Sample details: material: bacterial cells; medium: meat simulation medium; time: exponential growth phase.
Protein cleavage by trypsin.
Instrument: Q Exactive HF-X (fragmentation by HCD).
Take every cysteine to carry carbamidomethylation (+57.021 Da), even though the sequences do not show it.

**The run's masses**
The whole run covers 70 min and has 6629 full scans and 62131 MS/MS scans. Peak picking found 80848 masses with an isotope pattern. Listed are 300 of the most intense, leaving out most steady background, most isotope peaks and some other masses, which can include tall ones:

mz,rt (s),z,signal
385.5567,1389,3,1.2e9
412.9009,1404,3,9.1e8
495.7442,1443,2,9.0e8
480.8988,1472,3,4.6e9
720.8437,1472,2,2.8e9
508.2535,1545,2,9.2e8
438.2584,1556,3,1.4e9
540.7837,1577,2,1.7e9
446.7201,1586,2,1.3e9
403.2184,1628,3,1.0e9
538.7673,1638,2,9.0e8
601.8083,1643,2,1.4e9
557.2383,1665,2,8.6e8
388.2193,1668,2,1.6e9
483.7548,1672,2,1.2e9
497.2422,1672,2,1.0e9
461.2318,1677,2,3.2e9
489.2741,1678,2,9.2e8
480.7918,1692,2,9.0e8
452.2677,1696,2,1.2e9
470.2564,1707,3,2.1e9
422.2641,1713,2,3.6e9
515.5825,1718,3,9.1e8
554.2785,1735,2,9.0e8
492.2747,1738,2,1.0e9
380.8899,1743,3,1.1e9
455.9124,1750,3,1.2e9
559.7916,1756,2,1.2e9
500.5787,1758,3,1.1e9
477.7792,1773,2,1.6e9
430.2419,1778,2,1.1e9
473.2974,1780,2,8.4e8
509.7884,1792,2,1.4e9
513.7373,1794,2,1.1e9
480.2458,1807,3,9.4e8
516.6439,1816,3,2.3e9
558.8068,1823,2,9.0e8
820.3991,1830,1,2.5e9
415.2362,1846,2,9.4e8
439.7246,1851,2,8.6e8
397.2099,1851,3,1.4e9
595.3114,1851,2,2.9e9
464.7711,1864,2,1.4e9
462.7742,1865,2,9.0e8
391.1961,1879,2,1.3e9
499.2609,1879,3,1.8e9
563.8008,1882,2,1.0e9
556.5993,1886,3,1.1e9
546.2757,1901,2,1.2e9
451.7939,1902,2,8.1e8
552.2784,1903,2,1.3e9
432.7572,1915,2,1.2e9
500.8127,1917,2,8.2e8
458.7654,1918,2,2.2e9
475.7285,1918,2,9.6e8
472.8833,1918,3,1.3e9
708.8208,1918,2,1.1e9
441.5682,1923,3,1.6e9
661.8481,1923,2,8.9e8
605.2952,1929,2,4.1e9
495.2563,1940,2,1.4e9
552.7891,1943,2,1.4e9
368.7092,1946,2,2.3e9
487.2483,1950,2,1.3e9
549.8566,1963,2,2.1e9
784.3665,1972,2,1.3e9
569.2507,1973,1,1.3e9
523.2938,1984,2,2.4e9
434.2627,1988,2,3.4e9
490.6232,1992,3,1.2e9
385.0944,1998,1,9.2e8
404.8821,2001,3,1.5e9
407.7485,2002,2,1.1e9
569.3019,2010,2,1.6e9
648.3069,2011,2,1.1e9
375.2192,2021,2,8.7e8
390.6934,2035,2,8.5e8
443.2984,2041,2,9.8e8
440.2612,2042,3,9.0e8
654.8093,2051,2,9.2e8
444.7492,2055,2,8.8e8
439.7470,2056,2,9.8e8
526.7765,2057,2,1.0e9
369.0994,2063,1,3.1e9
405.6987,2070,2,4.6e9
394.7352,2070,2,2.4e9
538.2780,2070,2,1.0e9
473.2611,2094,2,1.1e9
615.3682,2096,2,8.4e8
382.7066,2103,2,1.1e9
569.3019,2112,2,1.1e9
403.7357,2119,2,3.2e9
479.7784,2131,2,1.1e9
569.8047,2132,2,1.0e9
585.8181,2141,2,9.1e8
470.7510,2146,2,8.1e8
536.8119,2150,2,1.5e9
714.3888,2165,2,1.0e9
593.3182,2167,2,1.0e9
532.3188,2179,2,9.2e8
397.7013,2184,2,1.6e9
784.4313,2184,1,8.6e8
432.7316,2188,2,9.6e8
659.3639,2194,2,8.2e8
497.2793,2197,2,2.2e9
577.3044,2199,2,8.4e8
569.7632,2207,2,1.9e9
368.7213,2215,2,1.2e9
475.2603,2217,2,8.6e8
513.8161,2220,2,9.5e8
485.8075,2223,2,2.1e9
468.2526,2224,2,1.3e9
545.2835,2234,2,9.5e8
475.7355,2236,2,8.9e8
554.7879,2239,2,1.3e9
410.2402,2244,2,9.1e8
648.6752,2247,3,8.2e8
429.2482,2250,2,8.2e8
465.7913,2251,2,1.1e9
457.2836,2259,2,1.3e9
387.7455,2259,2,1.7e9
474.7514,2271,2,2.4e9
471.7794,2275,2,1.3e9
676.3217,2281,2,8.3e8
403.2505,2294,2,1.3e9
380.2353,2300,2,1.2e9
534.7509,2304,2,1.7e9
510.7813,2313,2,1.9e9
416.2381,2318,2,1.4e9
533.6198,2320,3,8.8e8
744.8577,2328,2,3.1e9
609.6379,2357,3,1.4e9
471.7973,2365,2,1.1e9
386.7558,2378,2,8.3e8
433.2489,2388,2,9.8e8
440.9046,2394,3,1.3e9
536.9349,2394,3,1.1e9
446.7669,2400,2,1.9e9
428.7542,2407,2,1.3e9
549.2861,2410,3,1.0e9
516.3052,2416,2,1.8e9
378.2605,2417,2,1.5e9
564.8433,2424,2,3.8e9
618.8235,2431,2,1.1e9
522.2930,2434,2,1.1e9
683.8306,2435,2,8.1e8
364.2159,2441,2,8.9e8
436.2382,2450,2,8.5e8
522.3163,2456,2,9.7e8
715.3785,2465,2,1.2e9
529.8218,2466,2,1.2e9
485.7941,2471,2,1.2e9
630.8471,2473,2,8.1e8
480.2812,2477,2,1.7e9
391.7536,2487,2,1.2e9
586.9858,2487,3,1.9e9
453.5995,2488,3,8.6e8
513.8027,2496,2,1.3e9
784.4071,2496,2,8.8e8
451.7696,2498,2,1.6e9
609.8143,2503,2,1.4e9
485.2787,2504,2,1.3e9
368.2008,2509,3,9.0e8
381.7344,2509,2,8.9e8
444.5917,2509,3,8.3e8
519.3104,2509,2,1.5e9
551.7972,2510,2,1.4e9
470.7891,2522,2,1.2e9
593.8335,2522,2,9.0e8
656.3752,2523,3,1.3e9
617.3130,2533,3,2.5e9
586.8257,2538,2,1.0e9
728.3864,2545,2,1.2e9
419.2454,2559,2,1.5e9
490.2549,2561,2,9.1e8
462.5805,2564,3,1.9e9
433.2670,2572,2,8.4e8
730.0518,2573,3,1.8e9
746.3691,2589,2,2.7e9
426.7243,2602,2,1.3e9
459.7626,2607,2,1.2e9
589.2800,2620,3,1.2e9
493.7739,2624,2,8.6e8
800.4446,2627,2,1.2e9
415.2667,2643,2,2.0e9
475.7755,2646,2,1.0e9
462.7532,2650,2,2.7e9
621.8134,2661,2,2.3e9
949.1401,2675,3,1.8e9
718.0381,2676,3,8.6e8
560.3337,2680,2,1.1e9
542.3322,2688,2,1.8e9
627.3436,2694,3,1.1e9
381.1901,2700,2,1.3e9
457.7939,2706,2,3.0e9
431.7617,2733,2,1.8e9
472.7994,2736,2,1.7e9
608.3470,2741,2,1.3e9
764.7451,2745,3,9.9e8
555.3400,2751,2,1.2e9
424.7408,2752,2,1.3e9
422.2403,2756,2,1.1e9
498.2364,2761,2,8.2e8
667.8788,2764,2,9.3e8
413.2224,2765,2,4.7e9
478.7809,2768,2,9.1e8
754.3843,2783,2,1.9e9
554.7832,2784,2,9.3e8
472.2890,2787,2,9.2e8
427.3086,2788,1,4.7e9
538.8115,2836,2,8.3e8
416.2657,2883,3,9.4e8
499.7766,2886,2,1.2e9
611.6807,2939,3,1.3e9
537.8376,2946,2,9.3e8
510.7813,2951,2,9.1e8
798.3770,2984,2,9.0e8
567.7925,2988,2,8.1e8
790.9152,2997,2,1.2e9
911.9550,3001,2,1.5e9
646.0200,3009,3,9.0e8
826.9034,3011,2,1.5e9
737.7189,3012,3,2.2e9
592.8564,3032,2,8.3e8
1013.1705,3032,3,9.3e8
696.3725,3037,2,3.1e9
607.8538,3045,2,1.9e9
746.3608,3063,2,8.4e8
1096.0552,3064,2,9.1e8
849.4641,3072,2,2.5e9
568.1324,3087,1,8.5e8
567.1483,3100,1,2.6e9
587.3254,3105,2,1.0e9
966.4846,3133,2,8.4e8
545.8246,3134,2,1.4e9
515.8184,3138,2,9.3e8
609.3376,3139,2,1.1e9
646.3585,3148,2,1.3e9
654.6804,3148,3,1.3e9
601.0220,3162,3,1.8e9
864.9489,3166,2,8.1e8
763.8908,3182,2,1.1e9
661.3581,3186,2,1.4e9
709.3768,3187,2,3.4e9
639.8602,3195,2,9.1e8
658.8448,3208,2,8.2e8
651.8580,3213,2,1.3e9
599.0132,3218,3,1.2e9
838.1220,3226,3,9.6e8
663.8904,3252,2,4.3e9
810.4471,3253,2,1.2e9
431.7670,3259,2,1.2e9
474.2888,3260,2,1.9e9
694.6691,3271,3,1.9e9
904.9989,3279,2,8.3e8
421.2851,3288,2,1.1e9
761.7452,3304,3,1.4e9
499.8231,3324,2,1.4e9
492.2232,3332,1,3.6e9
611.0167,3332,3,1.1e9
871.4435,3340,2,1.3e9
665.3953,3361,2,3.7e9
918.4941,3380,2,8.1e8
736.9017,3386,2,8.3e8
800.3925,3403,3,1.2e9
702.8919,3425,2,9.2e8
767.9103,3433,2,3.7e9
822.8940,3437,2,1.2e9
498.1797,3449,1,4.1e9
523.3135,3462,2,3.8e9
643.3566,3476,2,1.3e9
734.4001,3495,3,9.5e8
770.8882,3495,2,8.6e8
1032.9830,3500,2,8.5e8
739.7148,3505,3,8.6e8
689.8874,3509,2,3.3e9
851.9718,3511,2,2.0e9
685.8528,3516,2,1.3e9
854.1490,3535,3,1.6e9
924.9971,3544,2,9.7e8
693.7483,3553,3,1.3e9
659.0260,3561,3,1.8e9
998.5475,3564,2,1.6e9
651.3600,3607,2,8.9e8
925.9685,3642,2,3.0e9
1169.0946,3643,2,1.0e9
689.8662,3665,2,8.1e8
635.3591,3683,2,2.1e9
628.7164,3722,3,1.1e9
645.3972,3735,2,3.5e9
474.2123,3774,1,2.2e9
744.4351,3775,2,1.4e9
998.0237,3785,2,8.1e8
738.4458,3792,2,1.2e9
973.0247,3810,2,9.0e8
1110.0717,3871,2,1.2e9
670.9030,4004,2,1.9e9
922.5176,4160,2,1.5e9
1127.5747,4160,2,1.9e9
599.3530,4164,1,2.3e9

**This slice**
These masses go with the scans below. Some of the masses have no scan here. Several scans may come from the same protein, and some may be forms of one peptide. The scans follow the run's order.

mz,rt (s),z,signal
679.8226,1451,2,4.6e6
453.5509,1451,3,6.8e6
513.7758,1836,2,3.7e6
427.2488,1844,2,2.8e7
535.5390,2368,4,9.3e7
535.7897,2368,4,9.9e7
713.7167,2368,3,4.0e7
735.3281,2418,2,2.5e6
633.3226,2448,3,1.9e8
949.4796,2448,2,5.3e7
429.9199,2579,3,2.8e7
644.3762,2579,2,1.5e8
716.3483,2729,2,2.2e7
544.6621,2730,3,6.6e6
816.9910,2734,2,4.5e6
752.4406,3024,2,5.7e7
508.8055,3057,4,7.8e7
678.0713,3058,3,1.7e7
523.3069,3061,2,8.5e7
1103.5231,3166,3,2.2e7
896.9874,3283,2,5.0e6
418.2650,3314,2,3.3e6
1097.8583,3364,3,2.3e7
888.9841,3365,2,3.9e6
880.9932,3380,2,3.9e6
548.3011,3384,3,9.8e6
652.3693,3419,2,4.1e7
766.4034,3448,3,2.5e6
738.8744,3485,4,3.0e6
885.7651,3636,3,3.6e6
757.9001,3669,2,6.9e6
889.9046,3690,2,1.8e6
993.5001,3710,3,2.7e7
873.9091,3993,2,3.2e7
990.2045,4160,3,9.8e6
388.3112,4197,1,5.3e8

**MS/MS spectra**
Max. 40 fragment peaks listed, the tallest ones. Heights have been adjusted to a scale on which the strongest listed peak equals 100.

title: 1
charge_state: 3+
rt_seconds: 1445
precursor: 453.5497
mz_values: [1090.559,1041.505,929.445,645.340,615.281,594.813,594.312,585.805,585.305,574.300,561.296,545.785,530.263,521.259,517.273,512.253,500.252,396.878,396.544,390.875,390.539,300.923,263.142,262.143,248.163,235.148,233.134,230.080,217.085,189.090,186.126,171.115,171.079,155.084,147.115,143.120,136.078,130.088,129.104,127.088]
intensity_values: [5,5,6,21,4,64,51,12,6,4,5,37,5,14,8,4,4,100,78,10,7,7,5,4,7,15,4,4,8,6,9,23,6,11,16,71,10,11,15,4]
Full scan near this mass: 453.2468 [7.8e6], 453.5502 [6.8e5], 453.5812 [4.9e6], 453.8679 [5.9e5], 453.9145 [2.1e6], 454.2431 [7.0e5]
Explained peaks:
147.115 → y1
248.163 → y2
500.252 → y4
615.281 → y5
929.445 → y8
217.085 → b2
129.104 → y1-H2O
130.088 → y1-NH3
189.090 → a2
Peptide: TDNVTNVDHDTK (confidence 90%)
From: NADH:ubiquinone reductase (non-electrogenic) (RAK27_12665, A0AAW9KBH1)

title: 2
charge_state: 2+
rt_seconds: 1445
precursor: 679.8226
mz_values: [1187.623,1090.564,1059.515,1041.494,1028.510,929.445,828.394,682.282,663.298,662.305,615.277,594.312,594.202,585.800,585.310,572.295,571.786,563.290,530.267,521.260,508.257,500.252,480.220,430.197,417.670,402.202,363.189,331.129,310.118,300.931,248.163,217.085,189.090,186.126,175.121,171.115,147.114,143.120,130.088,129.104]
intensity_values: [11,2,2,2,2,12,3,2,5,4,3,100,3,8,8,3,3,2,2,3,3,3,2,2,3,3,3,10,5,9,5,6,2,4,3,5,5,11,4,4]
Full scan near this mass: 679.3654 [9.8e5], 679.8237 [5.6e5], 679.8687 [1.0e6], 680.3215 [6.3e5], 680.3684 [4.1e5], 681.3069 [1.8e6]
Same neutral mass as scan 1, at another charge and at about the same time. Shared peaks include that scan's b2, y1, y2, y4, y5 and y8.
Explained peaks:
147.114 → y1
248.163 → y2
363.189 → y3
500.252 → y4
615.277 → y5
828.394 → y7
929.445 → y8
1028.510 → y9
571.786 → y10^2
217.085 → b2
331.129 → b3
430.197 → b4
129.104 → y1-H2O
130.088 → y1-NH3
189.090 → a2
402.202 → a4
Peptide: TDNVTNVDHDTK (confidence 99%)
From: NADH:ubiquinone reductase (non-electrogenic) (RAK27_12665, A0AAW9KBH1)

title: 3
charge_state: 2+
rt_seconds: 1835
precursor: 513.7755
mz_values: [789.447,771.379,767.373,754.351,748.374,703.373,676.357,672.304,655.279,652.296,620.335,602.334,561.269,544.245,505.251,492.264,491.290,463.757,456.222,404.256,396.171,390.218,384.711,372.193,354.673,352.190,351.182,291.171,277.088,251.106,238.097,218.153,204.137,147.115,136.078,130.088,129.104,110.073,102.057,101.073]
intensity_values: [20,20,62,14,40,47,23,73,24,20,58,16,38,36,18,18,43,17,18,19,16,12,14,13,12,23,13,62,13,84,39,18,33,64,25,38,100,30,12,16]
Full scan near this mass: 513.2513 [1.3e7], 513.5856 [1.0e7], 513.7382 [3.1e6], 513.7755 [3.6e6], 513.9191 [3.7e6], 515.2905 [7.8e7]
Explained peaks:
147.115 → y1
218.153 → y2
676.357 → y6
789.447 → y7
463.757 → y8^2
238.097 → b2
351.182 → b3
129.104 → y1-H2O
130.088 → y1-NH3
102.057 → imm(E)
110.073 → imm(H)
Peptide: [Carbamyl]-GHIEETVAK (confidence 80%) / something else (confidence 20%)
From: NADH:ubiquinone reductase (non-electrogenic) (RAK27_12665, A0AAW9KBH1), if the peptide is right

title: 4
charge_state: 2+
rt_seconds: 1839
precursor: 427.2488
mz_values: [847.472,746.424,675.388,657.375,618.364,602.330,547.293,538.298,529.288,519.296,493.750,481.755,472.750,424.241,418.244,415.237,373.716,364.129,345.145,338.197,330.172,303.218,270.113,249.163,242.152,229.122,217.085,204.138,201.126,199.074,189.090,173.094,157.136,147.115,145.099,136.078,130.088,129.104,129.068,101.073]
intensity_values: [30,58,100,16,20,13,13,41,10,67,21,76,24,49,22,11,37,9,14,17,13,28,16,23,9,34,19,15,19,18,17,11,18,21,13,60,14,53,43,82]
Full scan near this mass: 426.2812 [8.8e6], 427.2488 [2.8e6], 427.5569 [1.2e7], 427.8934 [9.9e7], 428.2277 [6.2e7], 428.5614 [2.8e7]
Explained peaks: -
Peptide: no reliable match

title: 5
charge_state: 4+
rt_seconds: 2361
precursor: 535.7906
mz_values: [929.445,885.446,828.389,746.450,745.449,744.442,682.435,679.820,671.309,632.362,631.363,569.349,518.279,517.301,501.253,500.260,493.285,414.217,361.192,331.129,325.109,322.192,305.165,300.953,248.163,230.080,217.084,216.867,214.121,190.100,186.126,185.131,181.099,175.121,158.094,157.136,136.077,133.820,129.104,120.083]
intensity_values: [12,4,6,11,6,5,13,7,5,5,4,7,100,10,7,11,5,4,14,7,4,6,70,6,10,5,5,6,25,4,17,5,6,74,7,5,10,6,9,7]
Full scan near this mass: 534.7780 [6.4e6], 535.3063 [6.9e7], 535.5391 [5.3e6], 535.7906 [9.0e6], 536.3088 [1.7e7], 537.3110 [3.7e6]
Explained peaks:
248.163 → y2
828.389 → y7
929.445 → y8
679.820 → y12^2
569.349 → b5
682.435 → b6
129.104 → y1-H2O
671.309 → y12-NH3^2
Peptide: LKNVNLVTDNVTNVDHDTK selected as M+1 (confidence 90%)
From: NADH:ubiquinone reductase (non-electrogenic) (RAK27_12665, A0AAW9KBH1)

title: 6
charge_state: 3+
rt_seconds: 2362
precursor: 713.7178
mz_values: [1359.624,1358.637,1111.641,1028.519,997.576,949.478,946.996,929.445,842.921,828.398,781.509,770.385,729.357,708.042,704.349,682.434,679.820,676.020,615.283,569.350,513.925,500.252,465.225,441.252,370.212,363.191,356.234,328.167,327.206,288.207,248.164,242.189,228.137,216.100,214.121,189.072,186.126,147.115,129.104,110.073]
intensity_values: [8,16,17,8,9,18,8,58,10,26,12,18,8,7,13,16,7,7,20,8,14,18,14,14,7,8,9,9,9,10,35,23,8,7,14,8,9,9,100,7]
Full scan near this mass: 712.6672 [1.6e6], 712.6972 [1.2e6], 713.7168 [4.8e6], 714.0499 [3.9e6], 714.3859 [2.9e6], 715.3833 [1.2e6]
Relative to scan 2, this peptide measures about 780.50 Da heavier. Recurring here: that scan's y1, y2, y3, y4, y5, y7, y8 and y9. Moved by the same mass: scan 2's b2 to 997.576 (b9 here).
Explained peaks:
147.115 → y1
248.164 → y2
363.191 → y3
500.252 → y4
615.283 → y5
828.398 → y7
929.445 → y8
465.225 → y8^2
1028.519 → y9
1358.637 → y12
679.820 → y12^2
729.357 → y13^2
842.921 → y15^2
949.478 → y17^2
676.020 → y18^3
242.189 → b2
356.234 → b3
569.350 → b5
682.434 → b6
781.509 → b7
997.576 → b9
129.104 → y1-H2O
708.042 → precursor-NH3^3
186.126 → internal NV-CO
214.121 → internal NV
216.100 → internal TN
228.137 → internal NL
327.206 → internal VNL
328.167 → internal NVN
441.252 → internal NVNL
110.073 → imm(H)
Peptide: LKNVNLVTDNVTNVDHDTK (confidence 99%)
From: NADH:ubiquinone reductase (non-electrogenic) (RAK27_12665, A0AAW9KBH1)

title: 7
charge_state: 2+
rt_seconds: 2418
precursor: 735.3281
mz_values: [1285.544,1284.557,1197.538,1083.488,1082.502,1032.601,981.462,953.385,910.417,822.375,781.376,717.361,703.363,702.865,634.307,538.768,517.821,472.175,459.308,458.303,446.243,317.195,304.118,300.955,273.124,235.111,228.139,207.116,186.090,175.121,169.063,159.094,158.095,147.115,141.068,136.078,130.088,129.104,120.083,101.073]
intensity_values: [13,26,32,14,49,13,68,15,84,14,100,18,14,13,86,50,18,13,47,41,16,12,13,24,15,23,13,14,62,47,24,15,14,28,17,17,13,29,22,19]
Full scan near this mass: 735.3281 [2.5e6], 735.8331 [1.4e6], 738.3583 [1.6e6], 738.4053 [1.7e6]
Explained peaks:
175.121 → y1
317.195 → y3
446.243 → y4
634.307 → y6
781.376 → y7
910.417 → y8
981.462 → y9
1082.502 → y10
1197.538 → y11
1284.557 → y12
186.090 → b2
273.124 → b3
169.063 → b2-NH3
472.175 → b5-NH3
158.095 → a2
304.118 → internal SDT
120.083 → imm(F)
Peptide: ANSDTAEFGMEAAR (confidence 99%)
From: NADH:ubiquinone reductase (non-electrogenic) (RAK27_12665, A0AAW9KBH1)

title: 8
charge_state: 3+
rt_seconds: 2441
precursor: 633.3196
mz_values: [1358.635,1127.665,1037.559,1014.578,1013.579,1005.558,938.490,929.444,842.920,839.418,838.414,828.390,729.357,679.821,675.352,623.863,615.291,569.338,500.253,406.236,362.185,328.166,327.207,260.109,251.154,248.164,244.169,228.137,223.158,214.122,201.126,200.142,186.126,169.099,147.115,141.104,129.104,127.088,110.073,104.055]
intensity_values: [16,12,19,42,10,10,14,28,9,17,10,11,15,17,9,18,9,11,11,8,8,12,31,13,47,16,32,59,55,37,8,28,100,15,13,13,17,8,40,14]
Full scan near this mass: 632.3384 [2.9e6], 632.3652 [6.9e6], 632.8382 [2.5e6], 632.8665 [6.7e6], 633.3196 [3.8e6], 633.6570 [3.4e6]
Relative to scan 6, the neutral mass is about 241.19 Da lighter. The peaks in common include that scan's y2, y4, y7, y8, y12, y12^2, y13^2 and y15^2.
Explained peaks:
147.115 → y1
248.164 → y2
500.253 → y4
828.390 → y7
929.444 → y8
1358.635 → y12
679.821 → y12^2
729.357 → y13^2
842.920 → y15^2
214.122 → b2
328.166 → b3
129.104 → y1-H2O
186.126 → a2
327.207 → internal VNL
110.073 → imm(H)
Peptide: NVNLVTDNVTNVDHDTK (confidence 99%)
From: NADH:ubiquinone reductase (non-electrogenic) (RAK27_12665, A0AAW9KBH1)

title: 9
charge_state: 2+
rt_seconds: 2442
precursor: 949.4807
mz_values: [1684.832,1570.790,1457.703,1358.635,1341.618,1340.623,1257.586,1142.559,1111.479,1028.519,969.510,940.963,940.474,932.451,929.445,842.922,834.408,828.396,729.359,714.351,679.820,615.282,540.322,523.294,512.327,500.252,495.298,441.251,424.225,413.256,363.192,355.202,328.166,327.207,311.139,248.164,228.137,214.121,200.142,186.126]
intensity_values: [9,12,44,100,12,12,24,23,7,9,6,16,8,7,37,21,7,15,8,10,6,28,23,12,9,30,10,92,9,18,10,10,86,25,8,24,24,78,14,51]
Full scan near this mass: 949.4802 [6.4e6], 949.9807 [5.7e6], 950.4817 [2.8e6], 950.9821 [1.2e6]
Same neutral mass as scan 8, at another charge and at about the same time. Recurring here: scan 8's y2, y4, y7, y8, y12, y12^2, y13^2 and y15^2.
Explained peaks:
248.164 → y2
363.192 → y3
500.252 → y4
615.282 → y5
714.351 → y6
828.396 → y7
929.445 → y8
1028.519 → y9
1142.559 → y10
1257.586 → y11
1358.635 → y12
679.820 → y12^2
1457.703 → y13
729.359 → y13^2
1570.790 → y14
1684.832 → y15
842.922 → y15^2
214.121 → b2
328.166 → b3
441.251 → b4
540.322 → b5
969.510 → b9
1340.623 → y12-H2O
1341.618 → y12-NH3
834.408 → y15-NH3^2
311.139 → b3-NH3
424.225 → b4-NH3
523.294 → b5-NH3
186.126 → a2
413.256 → a4
512.327 → a5
940.474 → precursor-H2O^2
940.963 → precursor-NH3^2
200.142 → internal NL-CO
228.137 → internal NL
327.207 → internal VNL
Peptide: NVNLVTDNVTNVDHDTK (confidence 99%)
From: NADH:ubiquinone reductase (non-electrogenic) (RAK27_12665, A0AAW9KBH1)

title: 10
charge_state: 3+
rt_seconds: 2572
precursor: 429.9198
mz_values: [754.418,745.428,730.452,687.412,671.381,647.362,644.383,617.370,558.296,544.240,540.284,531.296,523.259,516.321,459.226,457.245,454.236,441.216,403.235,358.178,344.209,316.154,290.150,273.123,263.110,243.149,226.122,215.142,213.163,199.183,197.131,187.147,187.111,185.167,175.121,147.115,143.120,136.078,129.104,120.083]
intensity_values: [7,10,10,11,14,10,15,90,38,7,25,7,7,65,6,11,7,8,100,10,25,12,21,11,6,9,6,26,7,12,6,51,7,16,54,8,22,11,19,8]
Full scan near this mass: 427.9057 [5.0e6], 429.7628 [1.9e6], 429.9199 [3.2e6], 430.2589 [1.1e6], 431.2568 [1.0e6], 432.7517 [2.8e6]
Explained peaks:
175.121 → y1
290.150 → y2
403.235 → y3
516.321 → y4
617.370 → y5
730.452 → y6
243.149 → b2
358.178 → b3
457.245 → b4
558.296 → b5
671.381 → b6
273.123 → y2-NH3
226.122 → b2-NH3
540.284 → b5-H2O
754.418 → b7-H2O
187.147 → internal TI-CO
197.131 → internal TI-H2O
215.142 → internal TI
316.154 → internal DVT
Peptide: NKDVTITLIDR (confidence 99%)
From: NADH:ubiquinone reductase (non-electrogenic) (RAK27_12665, A0AAW9KBH1)

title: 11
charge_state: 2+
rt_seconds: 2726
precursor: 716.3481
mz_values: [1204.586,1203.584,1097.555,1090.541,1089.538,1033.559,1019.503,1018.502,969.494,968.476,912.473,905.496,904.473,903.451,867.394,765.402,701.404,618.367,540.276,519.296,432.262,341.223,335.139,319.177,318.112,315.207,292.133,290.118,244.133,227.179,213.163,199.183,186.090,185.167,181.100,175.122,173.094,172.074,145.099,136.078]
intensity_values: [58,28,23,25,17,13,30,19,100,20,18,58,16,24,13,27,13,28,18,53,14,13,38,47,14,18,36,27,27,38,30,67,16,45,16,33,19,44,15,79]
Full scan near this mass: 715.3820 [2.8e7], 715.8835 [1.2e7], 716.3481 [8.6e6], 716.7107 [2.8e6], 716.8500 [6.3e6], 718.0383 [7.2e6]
Explained peaks:
175.122 → y1
319.177 → y3
432.262 → y4
519.296 → y5
618.367 → y6
765.402 → y7
912.473 → y8
969.494 → y9
1097.555 → y10
172.074 → b2
335.139 → b3
701.404 → y7-CH4SO
905.496 → y9-CH4SO
1033.559 → y10-CH4SO
540.276 → y10-H2O^2
318.112 → b3-NH3
186.090 → internal QG
292.133 → internal YQ
136.078 → imm(Y)
Peptide: GNYQGFM[Oxidation]VSIGSR (confidence 99%)
From: NADH:ubiquinone reductase (non-electrogenic) (RAK27_12665, A0AAW9KBH1)

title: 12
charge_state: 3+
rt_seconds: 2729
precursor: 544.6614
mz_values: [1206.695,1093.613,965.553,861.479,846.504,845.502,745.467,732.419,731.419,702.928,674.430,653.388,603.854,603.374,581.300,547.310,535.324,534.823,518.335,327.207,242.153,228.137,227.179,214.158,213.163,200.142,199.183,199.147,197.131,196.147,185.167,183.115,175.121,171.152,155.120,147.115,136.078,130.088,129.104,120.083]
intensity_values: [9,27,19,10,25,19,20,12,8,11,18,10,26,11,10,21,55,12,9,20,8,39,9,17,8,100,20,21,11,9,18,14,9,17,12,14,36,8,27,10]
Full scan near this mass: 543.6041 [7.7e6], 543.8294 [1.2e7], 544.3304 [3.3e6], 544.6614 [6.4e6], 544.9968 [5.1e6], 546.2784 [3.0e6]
Explained peaks:
147.115 → y1
518.335 → y5
674.430 → y7
745.467 → y8
965.553 → y10
1093.613 → y12
547.310 → y12^2
1206.695 → y13
603.854 → y13^2
653.388 → y14^2
702.928 → y15^2
228.137 → b2
327.207 → b3
129.104 → y1-H2O
130.088 → y1-NH3
200.142 → a2
171.152 → internal VV-CO
185.167 → internal IV-CO
199.147 → internal VV
213.163 → internal IV
242.153 → internal IGA
136.078 → imm(Y)
Peptide: NIVVIGAGYAGVAATKK (confidence 99%)
From: NADH:ubiquinone reductase (non-electrogenic) (RAK27_12665, A0AAW9KBH1)

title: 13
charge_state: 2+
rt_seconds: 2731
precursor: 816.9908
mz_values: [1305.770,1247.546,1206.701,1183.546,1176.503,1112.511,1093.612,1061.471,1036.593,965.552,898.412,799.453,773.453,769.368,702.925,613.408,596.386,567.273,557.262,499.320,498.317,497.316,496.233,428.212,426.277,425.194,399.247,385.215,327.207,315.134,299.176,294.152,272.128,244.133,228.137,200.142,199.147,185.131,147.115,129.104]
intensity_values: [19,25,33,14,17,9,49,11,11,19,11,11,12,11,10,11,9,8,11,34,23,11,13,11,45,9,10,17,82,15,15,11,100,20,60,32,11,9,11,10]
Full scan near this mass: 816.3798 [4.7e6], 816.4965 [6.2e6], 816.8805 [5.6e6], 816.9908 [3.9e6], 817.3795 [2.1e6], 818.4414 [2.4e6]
Explained peaks:
147.115 → y1
965.552 → y10
1036.593 → y11
1093.612 → y12
1206.701 → y13
1305.770 → y14
702.925 → y15^2
228.137 → b2
327.207 → b3
426.277 → b4
596.386 → b6
129.104 → y1-H2O
200.142 → a2
199.147 → internal VV
244.133 → internal AAT
299.176 → internal IGAG
Peptide: NIVVIGAGYAGVAATKK selected as M+1 (confidence 90%)
From: NADH:ubiquinone reductase (non-electrogenic) (RAK27_12665, A0AAW9KBH1)

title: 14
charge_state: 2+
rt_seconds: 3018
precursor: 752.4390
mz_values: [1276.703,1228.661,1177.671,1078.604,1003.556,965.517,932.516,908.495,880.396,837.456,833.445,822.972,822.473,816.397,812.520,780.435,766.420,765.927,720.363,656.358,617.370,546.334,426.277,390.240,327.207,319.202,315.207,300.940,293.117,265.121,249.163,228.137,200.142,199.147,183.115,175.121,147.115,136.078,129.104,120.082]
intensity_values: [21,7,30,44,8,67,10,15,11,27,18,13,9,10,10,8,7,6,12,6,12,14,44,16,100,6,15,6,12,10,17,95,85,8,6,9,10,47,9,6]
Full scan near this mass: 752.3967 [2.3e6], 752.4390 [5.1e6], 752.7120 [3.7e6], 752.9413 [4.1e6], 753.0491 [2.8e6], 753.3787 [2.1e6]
Relative to scan 12, the neutral mass is about 128.10 Da lighter. Shared peaks include scan 12's b2, b3 and y1. Moved by the same mass: scan 12's y5 to 390.240 (y4 here), y7 to 546.334 (y6 here), y8 to 617.370 (y7 here), y10 to 837.456 (y9 here), y12 to 965.517 (y11 here).
Explained peaks:
147.115 → y1
319.202 → y3
390.240 → y4
546.334 → y6
617.370 → y7
780.435 → y8
837.456 → y9
908.495 → y10
965.517 → y11
1078.604 → y12
1177.671 → y13
228.137 → b2
327.207 → b3
426.277 → b4
129.104 → y1-H2O
200.142 → a2
199.147 → internal VV
136.078 → imm(Y)
Peptide: NIVVIGAGYAGVAATK (confidence 99%)
From: NADH:ubiquinone reductase (non-electrogenic) (RAK27_12665, A0AAW9KBH1)

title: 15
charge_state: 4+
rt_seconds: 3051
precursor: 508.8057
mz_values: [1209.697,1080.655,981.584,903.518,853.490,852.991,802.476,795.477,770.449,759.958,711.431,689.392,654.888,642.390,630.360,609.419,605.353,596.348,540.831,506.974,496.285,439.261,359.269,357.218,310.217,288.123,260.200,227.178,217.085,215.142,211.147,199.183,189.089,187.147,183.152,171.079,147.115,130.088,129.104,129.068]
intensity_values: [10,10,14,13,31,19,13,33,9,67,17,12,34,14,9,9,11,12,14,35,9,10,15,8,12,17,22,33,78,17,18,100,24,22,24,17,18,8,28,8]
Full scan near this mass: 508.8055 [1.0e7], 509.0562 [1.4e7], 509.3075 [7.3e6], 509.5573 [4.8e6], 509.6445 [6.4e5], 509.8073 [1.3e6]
Explained peaks:
147.115 → y1
260.200 → y2
359.269 → y3
609.419 → y5
853.490 → y7
981.584 → y8
1080.655 → y9
540.831 → y9^2
1209.697 → y10
605.353 → y10^2
654.888 → y11^2
711.431 → y12^2
759.958 → y13^2
506.974 → y13^3
795.477 → y14^2
852.991 → y15^2
903.518 → y16^2
227.178 → b2
129.104 → y1-H2O
130.088 → y1-NH3
596.348 → y10-H2O^2
310.217 → b3-H2O
496.285 → b5-H2O
199.183 → a2
183.152 → internal PI-CO
187.147 → internal LT-CO
189.089 → internal TD-CO
211.147 → internal PI
215.142 → internal LT
217.085 → internal TD
288.123 → internal TDA
357.218 → internal EVK
439.261 → internal PIVE
Peptide: ILTDAPIVEVKEDHIVLK (confidence 99%)
From: NADH:ubiquinone reductase (non-electrogenic) (RAK27_12665, A0AAW9KBH1)

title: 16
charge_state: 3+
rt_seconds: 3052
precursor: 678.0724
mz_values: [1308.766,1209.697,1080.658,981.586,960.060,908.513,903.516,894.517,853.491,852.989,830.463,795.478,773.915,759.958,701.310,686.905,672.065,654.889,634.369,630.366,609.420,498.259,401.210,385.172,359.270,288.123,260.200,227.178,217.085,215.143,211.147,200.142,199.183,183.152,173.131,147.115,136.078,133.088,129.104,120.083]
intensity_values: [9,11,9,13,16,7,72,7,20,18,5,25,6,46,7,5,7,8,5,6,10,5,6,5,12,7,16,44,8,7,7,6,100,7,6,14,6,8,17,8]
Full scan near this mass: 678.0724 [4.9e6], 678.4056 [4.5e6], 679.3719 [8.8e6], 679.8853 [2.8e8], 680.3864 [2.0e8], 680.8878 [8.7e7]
The same neutral mass as scan 15, at another charge and at about the same time. Recurring here: that scan's y8, y9, y10, y11^2, y13^2, y14^2, y15^2 and y16^2.
Explained peaks:
147.115 → y1
260.200 → y2
359.270 → y3
609.420 → y5
853.491 → y7
981.586 → y8
1080.658 → y9
1209.697 → y10
654.889 → y11^2
759.958 → y13^2
795.478 → y14^2
852.989 → y15^2
903.516 → y16^2
960.060 → y17^2
227.178 → b2
1308.766 → b12
129.104 → y1-H2O
894.517 → y16-H2O^2
199.183 → a2
672.065 → precursor-H2O^3
183.152 → internal PI-CO
211.147 → internal PI
215.143 → internal LT
217.085 → internal TD
288.123 → internal TDA
401.210 → internal LTDA
Peptide: ILTDAPIVEVKEDHIVLK (confidence 99%)
From: NADH:ubiquinone reductase (non-electrogenic) (RAK27_12665, A0AAW9KBH1)

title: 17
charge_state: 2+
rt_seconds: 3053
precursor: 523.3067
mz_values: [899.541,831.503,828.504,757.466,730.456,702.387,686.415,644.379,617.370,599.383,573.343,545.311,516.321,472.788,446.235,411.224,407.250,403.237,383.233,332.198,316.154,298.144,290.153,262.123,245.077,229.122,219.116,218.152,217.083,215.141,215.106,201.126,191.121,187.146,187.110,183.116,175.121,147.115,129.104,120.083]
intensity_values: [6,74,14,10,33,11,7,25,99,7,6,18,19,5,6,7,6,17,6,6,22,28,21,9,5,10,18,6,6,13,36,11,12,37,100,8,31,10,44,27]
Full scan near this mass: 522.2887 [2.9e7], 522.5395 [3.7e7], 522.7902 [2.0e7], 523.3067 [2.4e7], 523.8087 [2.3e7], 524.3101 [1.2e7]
Against scan 10, this peptide measures about 242.14 Da lighter. Shared peaks include scan 10's y1, y2, y3, y4, y5 and y6. Moved by the same mass: that scan's b4 to 215.106 (b2 here), b5 to 316.154 (b3 here).
Explained peaks:
175.121 → y1
290.153 → y2
403.237 → y3
516.321 → y4
617.370 → y5
730.456 → y6
831.503 → y7
215.106 → b2
316.154 → b3
407.250 → y7-H2O^2
298.144 → b3-H2O
187.110 → a2
183.116 → internal VT-H2O
187.146 → internal TI-CO
201.126 → internal VT
215.141 → internal TI
229.122 → internal ID
Peptide: DVTITLIDR (confidence 99%)
From: NADH:ubiquinone reductase (non-electrogenic) (RAK27_12665, A0AAW9KBH1)
Likely co-fragmented peptide: FAALVVVGDR, charge 2, m/z 523.81; its peaks: b2 219.116, y5 545.311, y6 644.379, b8 757.466, y8 828.504, y9 899.541

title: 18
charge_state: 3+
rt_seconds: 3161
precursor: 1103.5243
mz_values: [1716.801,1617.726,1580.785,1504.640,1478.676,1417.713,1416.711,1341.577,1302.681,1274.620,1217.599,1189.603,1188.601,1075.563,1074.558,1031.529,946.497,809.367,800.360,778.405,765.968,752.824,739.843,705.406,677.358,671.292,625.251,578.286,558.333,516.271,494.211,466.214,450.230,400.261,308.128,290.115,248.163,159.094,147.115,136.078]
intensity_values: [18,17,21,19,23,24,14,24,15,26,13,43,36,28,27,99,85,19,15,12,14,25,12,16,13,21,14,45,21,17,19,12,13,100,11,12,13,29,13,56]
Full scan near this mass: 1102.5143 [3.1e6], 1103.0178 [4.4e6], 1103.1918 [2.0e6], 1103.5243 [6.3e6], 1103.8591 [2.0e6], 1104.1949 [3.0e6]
Explained peaks:
147.115 → y1
400.261 → y4
558.333 → y6
705.406 → y7
1031.529 → y10
516.271 → y10^2
1217.599 → y12
1274.620 → y13
1478.676 → y15
739.843 → y15^2
1341.577 → b12
671.292 → b12^2
1504.640 → b13
752.824 → b13^2
1617.726 → b14
809.367 → b14^2
1716.801 → b15
800.360 → b14-H2O^2
308.128 → internal GSY
136.078 → imm(Y)
Peptide: TVTTEHGSYSYDYLVLGM[Oxidation]GGEPNDFGTPGVK selected as M+1 (confidence 90%)
From: NADH:ubiquinone reductase (non-electrogenic) (RAK27_12665, A0AAW9KBH1)

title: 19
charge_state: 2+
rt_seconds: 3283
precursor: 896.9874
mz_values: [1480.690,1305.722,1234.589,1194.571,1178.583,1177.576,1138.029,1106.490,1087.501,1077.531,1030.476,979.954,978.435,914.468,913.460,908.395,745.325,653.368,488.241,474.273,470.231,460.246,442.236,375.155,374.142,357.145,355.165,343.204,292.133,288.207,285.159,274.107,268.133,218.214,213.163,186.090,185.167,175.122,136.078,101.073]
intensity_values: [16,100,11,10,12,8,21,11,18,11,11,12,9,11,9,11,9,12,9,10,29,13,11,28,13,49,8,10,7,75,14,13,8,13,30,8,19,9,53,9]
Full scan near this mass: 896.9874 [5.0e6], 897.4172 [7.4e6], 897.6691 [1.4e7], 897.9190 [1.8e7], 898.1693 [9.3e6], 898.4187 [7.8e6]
Explained peaks: -
Peptide: unidentified

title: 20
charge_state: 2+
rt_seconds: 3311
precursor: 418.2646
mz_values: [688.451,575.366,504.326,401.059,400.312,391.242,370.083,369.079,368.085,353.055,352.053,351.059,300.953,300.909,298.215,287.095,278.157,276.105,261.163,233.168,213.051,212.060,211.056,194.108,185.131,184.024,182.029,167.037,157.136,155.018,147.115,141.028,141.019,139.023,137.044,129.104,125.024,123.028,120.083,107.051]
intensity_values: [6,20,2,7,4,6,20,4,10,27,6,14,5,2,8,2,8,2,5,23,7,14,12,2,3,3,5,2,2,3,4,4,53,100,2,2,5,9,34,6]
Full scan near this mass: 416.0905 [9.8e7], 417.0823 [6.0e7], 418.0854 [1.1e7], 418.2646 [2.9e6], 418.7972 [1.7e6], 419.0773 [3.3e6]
Explained peaks:
147.115 → y1
278.157 → y2
391.242 → y3
504.326 → y4
575.366 → y5
688.451 → y6
261.163 → b2
129.104 → y1-H2O
233.168 → a2
298.215 → internal LAI
120.083 → imm(F)
Peptide: FLAILMK (confidence 95%)
From: NADH:ubiquinone reductase (non-electrogenic) (RAK27_12665, A0AAW9KBH1)

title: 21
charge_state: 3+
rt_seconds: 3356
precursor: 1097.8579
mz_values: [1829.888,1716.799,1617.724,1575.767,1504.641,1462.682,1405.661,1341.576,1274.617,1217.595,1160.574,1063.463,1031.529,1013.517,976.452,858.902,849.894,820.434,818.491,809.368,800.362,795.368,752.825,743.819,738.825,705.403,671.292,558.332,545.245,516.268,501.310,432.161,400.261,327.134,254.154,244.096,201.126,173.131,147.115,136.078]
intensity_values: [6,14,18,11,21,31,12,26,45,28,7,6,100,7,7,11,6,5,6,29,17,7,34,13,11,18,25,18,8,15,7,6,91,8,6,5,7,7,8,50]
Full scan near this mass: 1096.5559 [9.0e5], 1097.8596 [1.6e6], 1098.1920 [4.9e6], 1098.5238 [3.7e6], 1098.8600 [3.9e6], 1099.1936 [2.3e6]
Explained peaks:
147.115 → y1
400.261 → y4
501.310 → y5
558.332 → y6
705.403 → y7
820.434 → y8
1031.529 → y10
516.268 → y10^2
1160.574 → y11
1217.595 → y12
1274.617 → y13
1405.661 → y14
1462.682 → y15
1575.767 → y16
201.126 → b2
976.452 → b9
1341.576 → b12
671.292 → b12^2
1504.641 → b13
752.825 → b13^2
1617.724 → b14
809.368 → b14^2
1716.799 → b15
858.902 → b15^2
1829.888 → b16
1013.517 → y10-H2O
795.368 → b8-H2O
743.819 → b13-H2O^2
800.362 → b14-H2O^2
849.894 → b15-H2O^2
173.131 → a2
244.096 → internal GGE
254.154 → internal PGV
327.134 → internal PND
136.078 → imm(Y)
Peptide: TVTTEHGSYSYDYLVLGMGGEPNDFGTPGVK (confidence 99%)
From: NADH:ubiquinone reductase (non-electrogenic) (RAK27_12665, A0AAW9KBH1)

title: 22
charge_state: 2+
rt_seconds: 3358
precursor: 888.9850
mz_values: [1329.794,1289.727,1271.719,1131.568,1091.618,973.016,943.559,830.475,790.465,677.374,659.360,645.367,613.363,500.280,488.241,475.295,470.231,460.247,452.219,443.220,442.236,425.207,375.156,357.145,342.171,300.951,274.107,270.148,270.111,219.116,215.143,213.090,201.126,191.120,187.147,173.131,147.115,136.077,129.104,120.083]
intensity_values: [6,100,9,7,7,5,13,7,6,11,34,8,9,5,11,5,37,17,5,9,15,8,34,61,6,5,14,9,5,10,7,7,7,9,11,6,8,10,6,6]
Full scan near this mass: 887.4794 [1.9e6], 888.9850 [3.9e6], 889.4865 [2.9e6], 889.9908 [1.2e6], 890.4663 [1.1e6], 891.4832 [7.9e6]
Explained peaks:
147.115 → y1
475.295 → y5
677.374 → y6
1091.618 → y10
1289.727 → y12
645.367 → y12^2
274.107 → b3
375.156 → b4
488.241 → b5
129.104 → y1-H2O
659.360 → y6-H2O
1271.719 → y12-H2O
357.145 → b4-H2O
470.231 → b5-H2O
460.247 → a5
187.147 → internal TI-CO
215.143 → internal TI
500.280 → internal PTSTL
613.363 → internal PTSTLI
Peptide: SGETIPTSTLIW[Oxidation]TAGVK (confidence 40%) / something else (confidence 60%)
From: NADH:ubiquinone reductase (non-electrogenic) (RAK27_12665, A0AAW9KBH1), if the peptide is right

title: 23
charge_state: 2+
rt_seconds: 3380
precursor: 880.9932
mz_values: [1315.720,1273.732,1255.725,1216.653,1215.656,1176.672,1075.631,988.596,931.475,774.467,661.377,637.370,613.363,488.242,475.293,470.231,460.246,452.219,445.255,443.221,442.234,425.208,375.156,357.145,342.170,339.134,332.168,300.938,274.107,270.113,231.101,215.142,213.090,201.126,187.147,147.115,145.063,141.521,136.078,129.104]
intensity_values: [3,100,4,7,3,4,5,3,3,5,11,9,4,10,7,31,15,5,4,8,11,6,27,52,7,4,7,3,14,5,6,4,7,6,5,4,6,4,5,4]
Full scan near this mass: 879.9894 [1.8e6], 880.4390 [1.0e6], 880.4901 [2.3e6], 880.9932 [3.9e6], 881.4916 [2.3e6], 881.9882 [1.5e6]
Explained peaks:
147.115 → y1
475.293 → y5
661.377 → y6
774.467 → y7
988.596 → y9
1075.631 → y10
1176.672 → y11
1273.732 → y12
637.370 → y12^2
145.063 → b2
274.107 → b3
375.156 → b4
488.242 → b5
129.104 → y1-H2O
1255.725 → y12-H2O
357.145 → b4-H2O
470.231 → b5-H2O
460.246 → a5
187.147 → internal TI-CO
213.090 → internal ET-H2O
215.142 → internal TI
231.101 → internal ET
613.363 → internal PTSTLI
Peptide: SGETIPTSTLIWTAGVK (confidence 90%)
From: NADH:ubiquinone reductase (non-electrogenic) (RAK27_12665, A0AAW9KBH1)

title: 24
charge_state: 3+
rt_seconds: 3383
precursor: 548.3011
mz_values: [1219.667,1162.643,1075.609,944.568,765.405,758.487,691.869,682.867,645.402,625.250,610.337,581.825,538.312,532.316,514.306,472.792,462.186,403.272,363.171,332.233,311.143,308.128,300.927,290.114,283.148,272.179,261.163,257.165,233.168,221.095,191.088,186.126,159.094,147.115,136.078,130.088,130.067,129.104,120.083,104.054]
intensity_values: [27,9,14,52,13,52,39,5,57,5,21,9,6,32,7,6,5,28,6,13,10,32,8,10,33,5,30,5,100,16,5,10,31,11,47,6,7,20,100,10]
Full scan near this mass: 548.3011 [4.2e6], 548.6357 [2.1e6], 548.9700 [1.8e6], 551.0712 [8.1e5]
Explained peaks:
147.115 → y1
332.233 → y3
403.272 → y4
532.316 → y5
645.402 → y6
758.487 → y7
944.568 → y8
472.792 → y8^2
1075.609 → y9
538.312 → y9^2
1162.643 → y10
581.825 → y10^2
1219.667 → y11
610.337 → y11^2
691.869 → y12^2
765.405 → y13^2
261.163 → b2
129.104 → y1-H2O
130.088 → y1-NH3
514.306 → y5-H2O
682.867 → y12-H2O^2
233.168 → a2
186.126 → internal GK
221.095 → internal YG
257.165 → internal AGK
283.148 → internal FY-CO
308.128 → internal YGS
311.143 → internal FY
462.186 → internal GSMW
104.054 → imm(M)
120.083 → imm(F)
136.078 → imm(Y)
159.094 → imm(W)
Peptide: IFYGSMWLLEAGKK (confidence 99%)
From: NADH:ubiquinone reductase (non-electrogenic) (RAK27_12665, A0AAW9KBH1)

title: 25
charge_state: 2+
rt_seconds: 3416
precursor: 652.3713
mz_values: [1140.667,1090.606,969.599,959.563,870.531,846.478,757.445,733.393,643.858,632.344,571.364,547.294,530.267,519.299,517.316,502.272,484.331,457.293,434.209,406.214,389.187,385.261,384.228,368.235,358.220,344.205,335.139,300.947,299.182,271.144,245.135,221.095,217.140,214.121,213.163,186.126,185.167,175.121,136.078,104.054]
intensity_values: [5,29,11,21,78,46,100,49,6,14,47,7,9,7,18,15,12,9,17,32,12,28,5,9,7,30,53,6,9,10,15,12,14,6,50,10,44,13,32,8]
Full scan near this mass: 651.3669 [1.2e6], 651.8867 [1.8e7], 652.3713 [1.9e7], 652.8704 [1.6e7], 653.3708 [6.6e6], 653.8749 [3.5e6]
Explained peaks:
175.121 → y1
385.261 → y3
484.331 → y4
571.364 → y5
757.445 → y6
870.531 → y7
969.599 → y8
1140.667 → y10
221.095 → b2
335.139 → b3
434.209 → b4
547.294 → b5
368.235 → y3-NH3
530.267 → b5-NH3
406.214 → a4
519.299 → a5
643.858 → precursor-NH3^2
186.126 → internal NV-CO
214.121 → internal NV
271.144 → internal GNV
384.228 → internal GNVL
136.078 → imm(Y)
Peptide: YGNVLWSVPLR (confidence 99%)
From: NADH:ubiquinone reductase (non-electrogenic) (RAK27_12665, A0AAW9KBH1)
Likely co-fragmented peptide: LVMLLTDASAIR, charge 2, m/z 651.89; its peaks: b2 213.163, b3 344.205, b4 457.293, y5 517.316, y6 632.344, y7 733.393, y8 846.478, y9 959.563, y10 1090.606

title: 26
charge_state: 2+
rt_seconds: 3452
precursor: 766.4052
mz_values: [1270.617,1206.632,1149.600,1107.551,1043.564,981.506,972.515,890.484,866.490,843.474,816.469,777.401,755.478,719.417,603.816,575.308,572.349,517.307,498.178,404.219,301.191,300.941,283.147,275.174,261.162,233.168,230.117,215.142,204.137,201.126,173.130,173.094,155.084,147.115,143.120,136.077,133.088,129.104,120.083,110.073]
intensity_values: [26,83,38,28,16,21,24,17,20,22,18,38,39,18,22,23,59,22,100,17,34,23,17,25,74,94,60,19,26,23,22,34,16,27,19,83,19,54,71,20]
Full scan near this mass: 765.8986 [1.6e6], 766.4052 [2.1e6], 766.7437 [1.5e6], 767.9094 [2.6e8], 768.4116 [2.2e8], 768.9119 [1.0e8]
Explained peaks:
147.115 → y1
204.137 → y2
275.174 → y3
404.219 → y4
517.307 → y5
816.469 → y7
1107.551 → y10
1270.617 → y11
261.162 → b2
129.104 → y1-H2O
1043.564 → y10-CH4SO
1206.632 → y11-CH4SO
233.168 → a2
120.083 → imm(F)
136.077 → imm(Y)
Peptide: IFYGSM[Oxidation]WLLEAGK selected as M+1 (confidence 90%)
From: NADH:ubiquinone reductase (non-electrogenic) (RAK27_12665, A0AAW9KBH1)

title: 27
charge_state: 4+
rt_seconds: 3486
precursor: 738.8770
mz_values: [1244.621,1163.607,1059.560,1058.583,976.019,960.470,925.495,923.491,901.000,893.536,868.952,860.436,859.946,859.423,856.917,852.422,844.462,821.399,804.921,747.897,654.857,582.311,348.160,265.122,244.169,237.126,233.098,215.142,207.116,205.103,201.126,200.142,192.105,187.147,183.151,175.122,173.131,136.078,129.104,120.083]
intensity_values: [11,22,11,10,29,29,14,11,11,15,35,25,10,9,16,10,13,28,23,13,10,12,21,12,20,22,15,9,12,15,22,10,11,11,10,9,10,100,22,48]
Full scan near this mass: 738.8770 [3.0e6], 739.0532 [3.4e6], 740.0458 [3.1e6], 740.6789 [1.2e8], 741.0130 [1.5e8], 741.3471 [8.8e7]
Explained peaks:
244.169 → y2
1163.607 → y10
582.311 → y10^2
821.399 → y14^2
856.917 → y15^2
129.104 → y1-H2O
1058.583 → b10-H2O
1059.560 → b10-NH3
201.126 → a2
120.083 → imm(F)
136.078 → imm(Y)
Peptide: EVAKPIFGFSYAYGEEPMMVFDKAPK selected as M+1 (confidence 60%) / something else (confidence 40%)
From: NADH:ubiquinone reductase (non-electrogenic) (RAK27_12665, A0AAW9KBH1), if the peptide is right

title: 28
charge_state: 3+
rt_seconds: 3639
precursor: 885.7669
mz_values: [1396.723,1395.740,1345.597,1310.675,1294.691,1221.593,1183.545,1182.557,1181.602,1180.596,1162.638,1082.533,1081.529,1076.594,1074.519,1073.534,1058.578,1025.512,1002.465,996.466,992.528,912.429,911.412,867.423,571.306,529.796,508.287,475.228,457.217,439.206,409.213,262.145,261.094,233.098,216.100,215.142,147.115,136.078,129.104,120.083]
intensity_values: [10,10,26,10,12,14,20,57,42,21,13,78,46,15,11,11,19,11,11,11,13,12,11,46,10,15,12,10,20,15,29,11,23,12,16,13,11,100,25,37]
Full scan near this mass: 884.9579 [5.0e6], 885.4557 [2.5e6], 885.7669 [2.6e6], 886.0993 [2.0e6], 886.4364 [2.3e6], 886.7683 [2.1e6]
Explained peaks:
147.115 → y1
262.145 → y2
409.213 → y3
508.287 → y4
867.423 → y7
996.466 → y8
1345.597 → y11
1076.594 → b10
1074.519 → b19^2
129.104 → y1-H2O
1058.578 → b10-H2O
529.796 → b10-H2O^2
439.206 → internal FGFS
120.083 → imm(F)
136.078 → imm(Y)
Peptide: EVAKPIFGFSYAYGEEPMMVFDK (confidence 90%)
From: NADH:ubiquinone reductase (non-electrogenic) (RAK27_12665, A0AAW9KBH1)

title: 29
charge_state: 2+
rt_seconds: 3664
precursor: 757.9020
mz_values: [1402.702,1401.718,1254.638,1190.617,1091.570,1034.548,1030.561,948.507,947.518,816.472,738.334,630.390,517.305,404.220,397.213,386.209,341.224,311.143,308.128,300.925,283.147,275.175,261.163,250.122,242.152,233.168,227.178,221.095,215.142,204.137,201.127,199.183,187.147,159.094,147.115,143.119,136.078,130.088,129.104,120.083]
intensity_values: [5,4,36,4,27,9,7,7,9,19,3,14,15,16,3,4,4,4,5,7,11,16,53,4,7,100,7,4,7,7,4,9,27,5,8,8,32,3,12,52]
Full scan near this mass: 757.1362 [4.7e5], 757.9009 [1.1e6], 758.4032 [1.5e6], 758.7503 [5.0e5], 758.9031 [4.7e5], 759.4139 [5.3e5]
Compared with scan 24, the neutral mass is about 128.09 Da lighter. The peaks in common include that scan's b2 and y1. Moved by the same mass: scan 24's y3 to 204.137 (y2 here), y4 to 275.175 (y3 here), y5 to 404.220 (y4 here), y6 to 517.305 (y5 here), y7 to 630.390 (y6 here).
Explained peaks:
147.115 → y1
204.137 → y2
275.175 → y3
404.220 → y4
517.305 → y5
630.390 → y6
816.472 → y7
947.518 → y8
1034.548 → y9
1091.570 → y10
1254.638 → y11
1401.718 → y12
261.163 → b2
129.104 → y1-H2O
130.088 → y1-NH3
386.209 → y4-H2O
233.168 → a2
199.183 → internal LL-CO
221.095 → internal YG
227.178 → internal LL
283.147 → internal FY-CO
308.128 → internal YGS
311.143 → internal FY
120.083 → imm(F)
136.078 → imm(Y)
159.094 → imm(W)
Peptide: IFYGSMWLLEAGK (confidence 99%)
From: NADH:ubiquinone reductase (non-electrogenic) (RAK27_12665, A0AAW9KBH1)

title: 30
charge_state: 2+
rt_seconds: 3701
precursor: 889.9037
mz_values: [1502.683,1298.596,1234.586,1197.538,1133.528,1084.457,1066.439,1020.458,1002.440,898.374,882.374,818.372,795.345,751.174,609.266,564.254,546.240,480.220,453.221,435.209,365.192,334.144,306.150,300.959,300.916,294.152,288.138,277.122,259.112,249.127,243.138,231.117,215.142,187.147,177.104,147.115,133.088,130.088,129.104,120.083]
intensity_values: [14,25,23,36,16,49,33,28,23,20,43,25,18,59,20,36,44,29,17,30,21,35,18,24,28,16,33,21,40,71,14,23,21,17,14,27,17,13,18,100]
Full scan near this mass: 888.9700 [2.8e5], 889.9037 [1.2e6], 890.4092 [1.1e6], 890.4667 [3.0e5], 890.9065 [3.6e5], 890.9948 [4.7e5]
Explained peaks:
147.115 → y1
294.152 → y2
365.192 → y3
480.220 → y4
609.266 → y5
795.345 → y6
882.374 → y7
1084.457 → y8
1197.538 → y9
1298.596 → y10
1502.683 → y12
277.122 → b2
334.144 → b3
129.104 → y1-H2O
130.088 → y1-NH3
1020.458 → y8-CH4SO
1066.439 → y8-H2O
1234.586 → y10-CH4SO
259.112 → b2-H2O
564.254 → b5-H2O
249.127 → a2
306.150 → a3
187.147 → internal TL-CO
215.142 → internal TL
453.221 → internal FGFT
120.083 → imm(F)
Peptide: EFGFTLW[Oxidation]SWEDAM[Oxidation]K (confidence 75%) / something else (confidence 25%)
From: NADH:ubiquinone reductase (non-electrogenic) (RAK27_12665, A0AAW9KBH1), if the peptide is right

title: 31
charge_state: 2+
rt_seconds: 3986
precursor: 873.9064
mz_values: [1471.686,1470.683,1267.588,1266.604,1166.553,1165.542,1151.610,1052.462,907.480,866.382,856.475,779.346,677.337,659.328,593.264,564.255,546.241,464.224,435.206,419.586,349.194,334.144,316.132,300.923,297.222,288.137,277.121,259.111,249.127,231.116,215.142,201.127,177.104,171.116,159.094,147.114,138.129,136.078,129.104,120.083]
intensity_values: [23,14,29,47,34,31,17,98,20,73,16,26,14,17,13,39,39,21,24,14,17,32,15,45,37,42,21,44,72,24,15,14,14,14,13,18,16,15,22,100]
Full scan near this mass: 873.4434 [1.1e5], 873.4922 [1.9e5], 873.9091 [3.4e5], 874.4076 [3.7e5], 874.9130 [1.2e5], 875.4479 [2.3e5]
Explained peaks:
147.114 → y1
349.194 → y3
464.224 → y4
593.264 → y5
779.346 → y6
866.382 → y7
1052.462 → y8
1165.542 → y9
1266.604 → y10
1470.683 → y12
277.121 → b2
334.144 → b3
129.104 → y1-H2O
259.111 → b2-H2O
316.132 → b3-H2O
564.255 → b5-H2O
677.337 → b6-H2O
249.127 → a2
215.142 → internal TL
120.083 → imm(F)
159.094 → imm(W)
1166.553 → y9+i
1471.686 → y12+i
Peptide: EFGFTLWSWEDAMK (confidence 99%)
From: NADH:ubiquinone reductase (non-electrogenic) (RAK27_12665, A0AAW9KBH1)

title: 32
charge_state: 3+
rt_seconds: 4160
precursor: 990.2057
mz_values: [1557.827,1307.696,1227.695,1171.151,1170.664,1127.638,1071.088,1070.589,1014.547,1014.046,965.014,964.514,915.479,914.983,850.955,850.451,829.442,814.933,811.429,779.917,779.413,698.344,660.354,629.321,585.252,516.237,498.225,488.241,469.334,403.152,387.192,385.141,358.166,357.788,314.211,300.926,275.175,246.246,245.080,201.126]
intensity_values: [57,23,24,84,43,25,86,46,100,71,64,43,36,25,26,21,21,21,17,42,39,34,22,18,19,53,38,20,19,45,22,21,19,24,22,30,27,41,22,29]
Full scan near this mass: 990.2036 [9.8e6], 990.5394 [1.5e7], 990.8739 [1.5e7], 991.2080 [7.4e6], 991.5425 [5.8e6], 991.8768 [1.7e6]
Explained peaks:
275.175 → y3
660.354 → y6
1557.827 → y14
779.413 → y14^2
814.933 → y15^2
850.451 → y16^2
914.983 → y17^2
964.514 → y18^2
1014.046 → y19^2
1070.589 → y20^2
201.126 → b2
387.192 → b4
516.237 → b5
629.321 → b6
829.442 → b8
498.225 → b5-H2O
698.344 → b7-H2O
811.429 → b8-H2O
488.241 → a5
245.080 → internal DE
314.211 → internal ISL
358.166 → internal DEI
403.152 → internal SADE
779.917 → y14^2+i
850.955 → y16^2+i
915.479 → y17^2+i
965.014 → y18^2+i
1014.547 → y19^2+i
1071.088 → y20^2+i
Peptide: ISADEISLIVVEAAPTILNMLDRNDAGK (confidence 90%)
From: NADH:ubiquinone reductase (non-electrogenic) (RAK27_12665, A0AAW9KBH1)

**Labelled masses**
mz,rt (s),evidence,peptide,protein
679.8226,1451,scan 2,TDNVTNVDHDTK,NADH:ubiquinone reductase (non-electrogenic) (A0AAW9KBH1)
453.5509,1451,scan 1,TDNVTNVDHDTK,NADH:ubiquinone reductase (non-electrogenic) (A0AAW9KBH1)
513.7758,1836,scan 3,[Carbamyl]-GHIEETVAK (uncertain),"NADH:ubiquinone reductase (non-electrogenic) (A0AAW9KBH1), if the peptide is right"
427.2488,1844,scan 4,not assigned,-
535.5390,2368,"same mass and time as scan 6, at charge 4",LKNVNLVTDNVTNVDHDTK,NADH:ubiquinone reductase (non-electrogenic) (A0AAW9KBH1)
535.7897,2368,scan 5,LKNVNLVTDNVTNVDHDTK selected as M+1,NADH:ubiquinone reductase (non-electrogenic) (A0AAW9KBH1)
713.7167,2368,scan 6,LKNVNLVTDNVTNVDHDTK,NADH:ubiquinone reductase (non-electrogenic) (A0AAW9KBH1)
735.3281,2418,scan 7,ANSDTAEFGMEAAR,NADH:ubiquinone reductase (non-electrogenic) (A0AAW9KBH1)
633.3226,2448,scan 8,NVNLVTDNVTNVDHDTK,NADH:ubiquinone reductase (non-electrogenic) (A0AAW9KBH1)
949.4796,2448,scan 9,NVNLVTDNVTNVDHDTK,NADH:ubiquinone reductase (non-electrogenic) (A0AAW9KBH1)
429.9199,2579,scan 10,NKDVTITLIDR,NADH:ubiquinone reductase (non-electrogenic) (A0AAW9KBH1)
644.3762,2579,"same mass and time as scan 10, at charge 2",NKDVTITLIDR,NADH:ubiquinone reductase (non-electrogenic) (A0AAW9KBH1)
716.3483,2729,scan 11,GNYQGFM[Oxidation]VSIGSR,NADH:ubiquinone reductase (non-electrogenic) (A0AAW9KBH1)
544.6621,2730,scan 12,NIVVIGAGYAGVAATKK,NADH:ubiquinone reductase (non-electrogenic) (A0AAW9KBH1)
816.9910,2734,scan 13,NIVVIGAGYAGVAATKK selected as M+1,NADH:ubiquinone reductase (non-electrogenic) (A0AAW9KBH1)
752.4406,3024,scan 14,NIVVIGAGYAGVAATK,NADH:ubiquinone reductase (non-electrogenic) (A0AAW9KBH1)
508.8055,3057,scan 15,ILTDAPIVEVKEDHIVLK,NADH:ubiquinone reductase (non-electrogenic) (A0AAW9KBH1)
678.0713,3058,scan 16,ILTDAPIVEVKEDHIVLK,NADH:ubiquinone reductase (non-electrogenic) (A0AAW9KBH1)
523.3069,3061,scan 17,DVTITLIDR,NADH:ubiquinone reductase (non-electrogenic) (A0AAW9KBH1)
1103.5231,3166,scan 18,TVTTEHGSYSYDYLVLGM[Oxidation]GGEPNDFGTPGVK selected as M+1,NADH:ubiquinone reductase (non-electrogenic) (A0AAW9KBH1)
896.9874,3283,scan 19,not assigned,-
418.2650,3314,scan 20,FLAILMK,NADH:ubiquinone reductase (non-electrogenic) (A0AAW9KBH1)
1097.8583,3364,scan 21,TVTTEHGSYSYDYLVLGMGGEPNDFGTPGVK,NADH:ubiquinone reductase (non-electrogenic) (A0AAW9KBH1)
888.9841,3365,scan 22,SGETIPTSTLIW[Oxidation]TAGVK (only a guess),"NADH:ubiquinone reductase (non-electrogenic) (A0AAW9KBH1), if the peptide is right"
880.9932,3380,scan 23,SGETIPTSTLIWTAGVK,NADH:ubiquinone reductase (non-electrogenic) (A0AAW9KBH1)
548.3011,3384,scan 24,IFYGSMWLLEAGKK,NADH:ubiquinone reductase (non-electrogenic) (A0AAW9KBH1)
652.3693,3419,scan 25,YGNVLWSVPLR,NADH:ubiquinone reductase (non-electrogenic) (A0AAW9KBH1)
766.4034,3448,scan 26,IFYGSM[Oxidation]WLLEAGK selected as M+1,NADH:ubiquinone reductase (non-electrogenic) (A0AAW9KBH1)
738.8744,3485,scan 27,EVAKPIFGFSYAYGEEPMMVFDKAPK selected as M+1 (uncertain),"NADH:ubiquinone reductase (non-electrogenic) (A0AAW9KBH1), if the peptide is right"
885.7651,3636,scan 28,EVAKPIFGFSYAYGEEPMMVFDK,NADH:ubiquinone reductase (non-electrogenic) (A0AAW9KBH1)
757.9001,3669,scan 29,IFYGSMWLLEAGK,NADH:ubiquinone reductase (non-electrogenic) (A0AAW9KBH1)
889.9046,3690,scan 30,EFGFTLW[Oxidation]SWEDAM[Oxidation]K (uncertain),"NADH:ubiquinone reductase (non-electrogenic) (A0AAW9KBH1), if the peptide is right"
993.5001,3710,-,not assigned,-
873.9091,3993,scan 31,EFGFTLWSWEDAMK,NADH:ubiquinone reductase (non-electrogenic) (A0AAW9KBH1)
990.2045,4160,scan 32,ISADEISLIVVEAAPTILNMLDRNDAGK,NADH:ubiquinone reductase (non-electrogenic) (A0AAW9KBH1)
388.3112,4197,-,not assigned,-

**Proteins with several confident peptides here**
- Scans 1, 2, 5, 6, 7, 8, 9, 10, 11, 12, 13, 14, 15, 16, 17, 18, 20, 21, 23, 24, 25, 26, 28, 29, 31 and 32: 19 peptides of NADH:ubiquinone reductase (non-electrogenic) (RAK27_12665, A0AAW9KBH1). These scans cover residues 5-21, 29-39, 73-136, 192-219, 231-279, 346-358, 373-379, 421-445 and 484-506 of its 620 residues. Scans 3, 22, 27 and 30 may belong here too.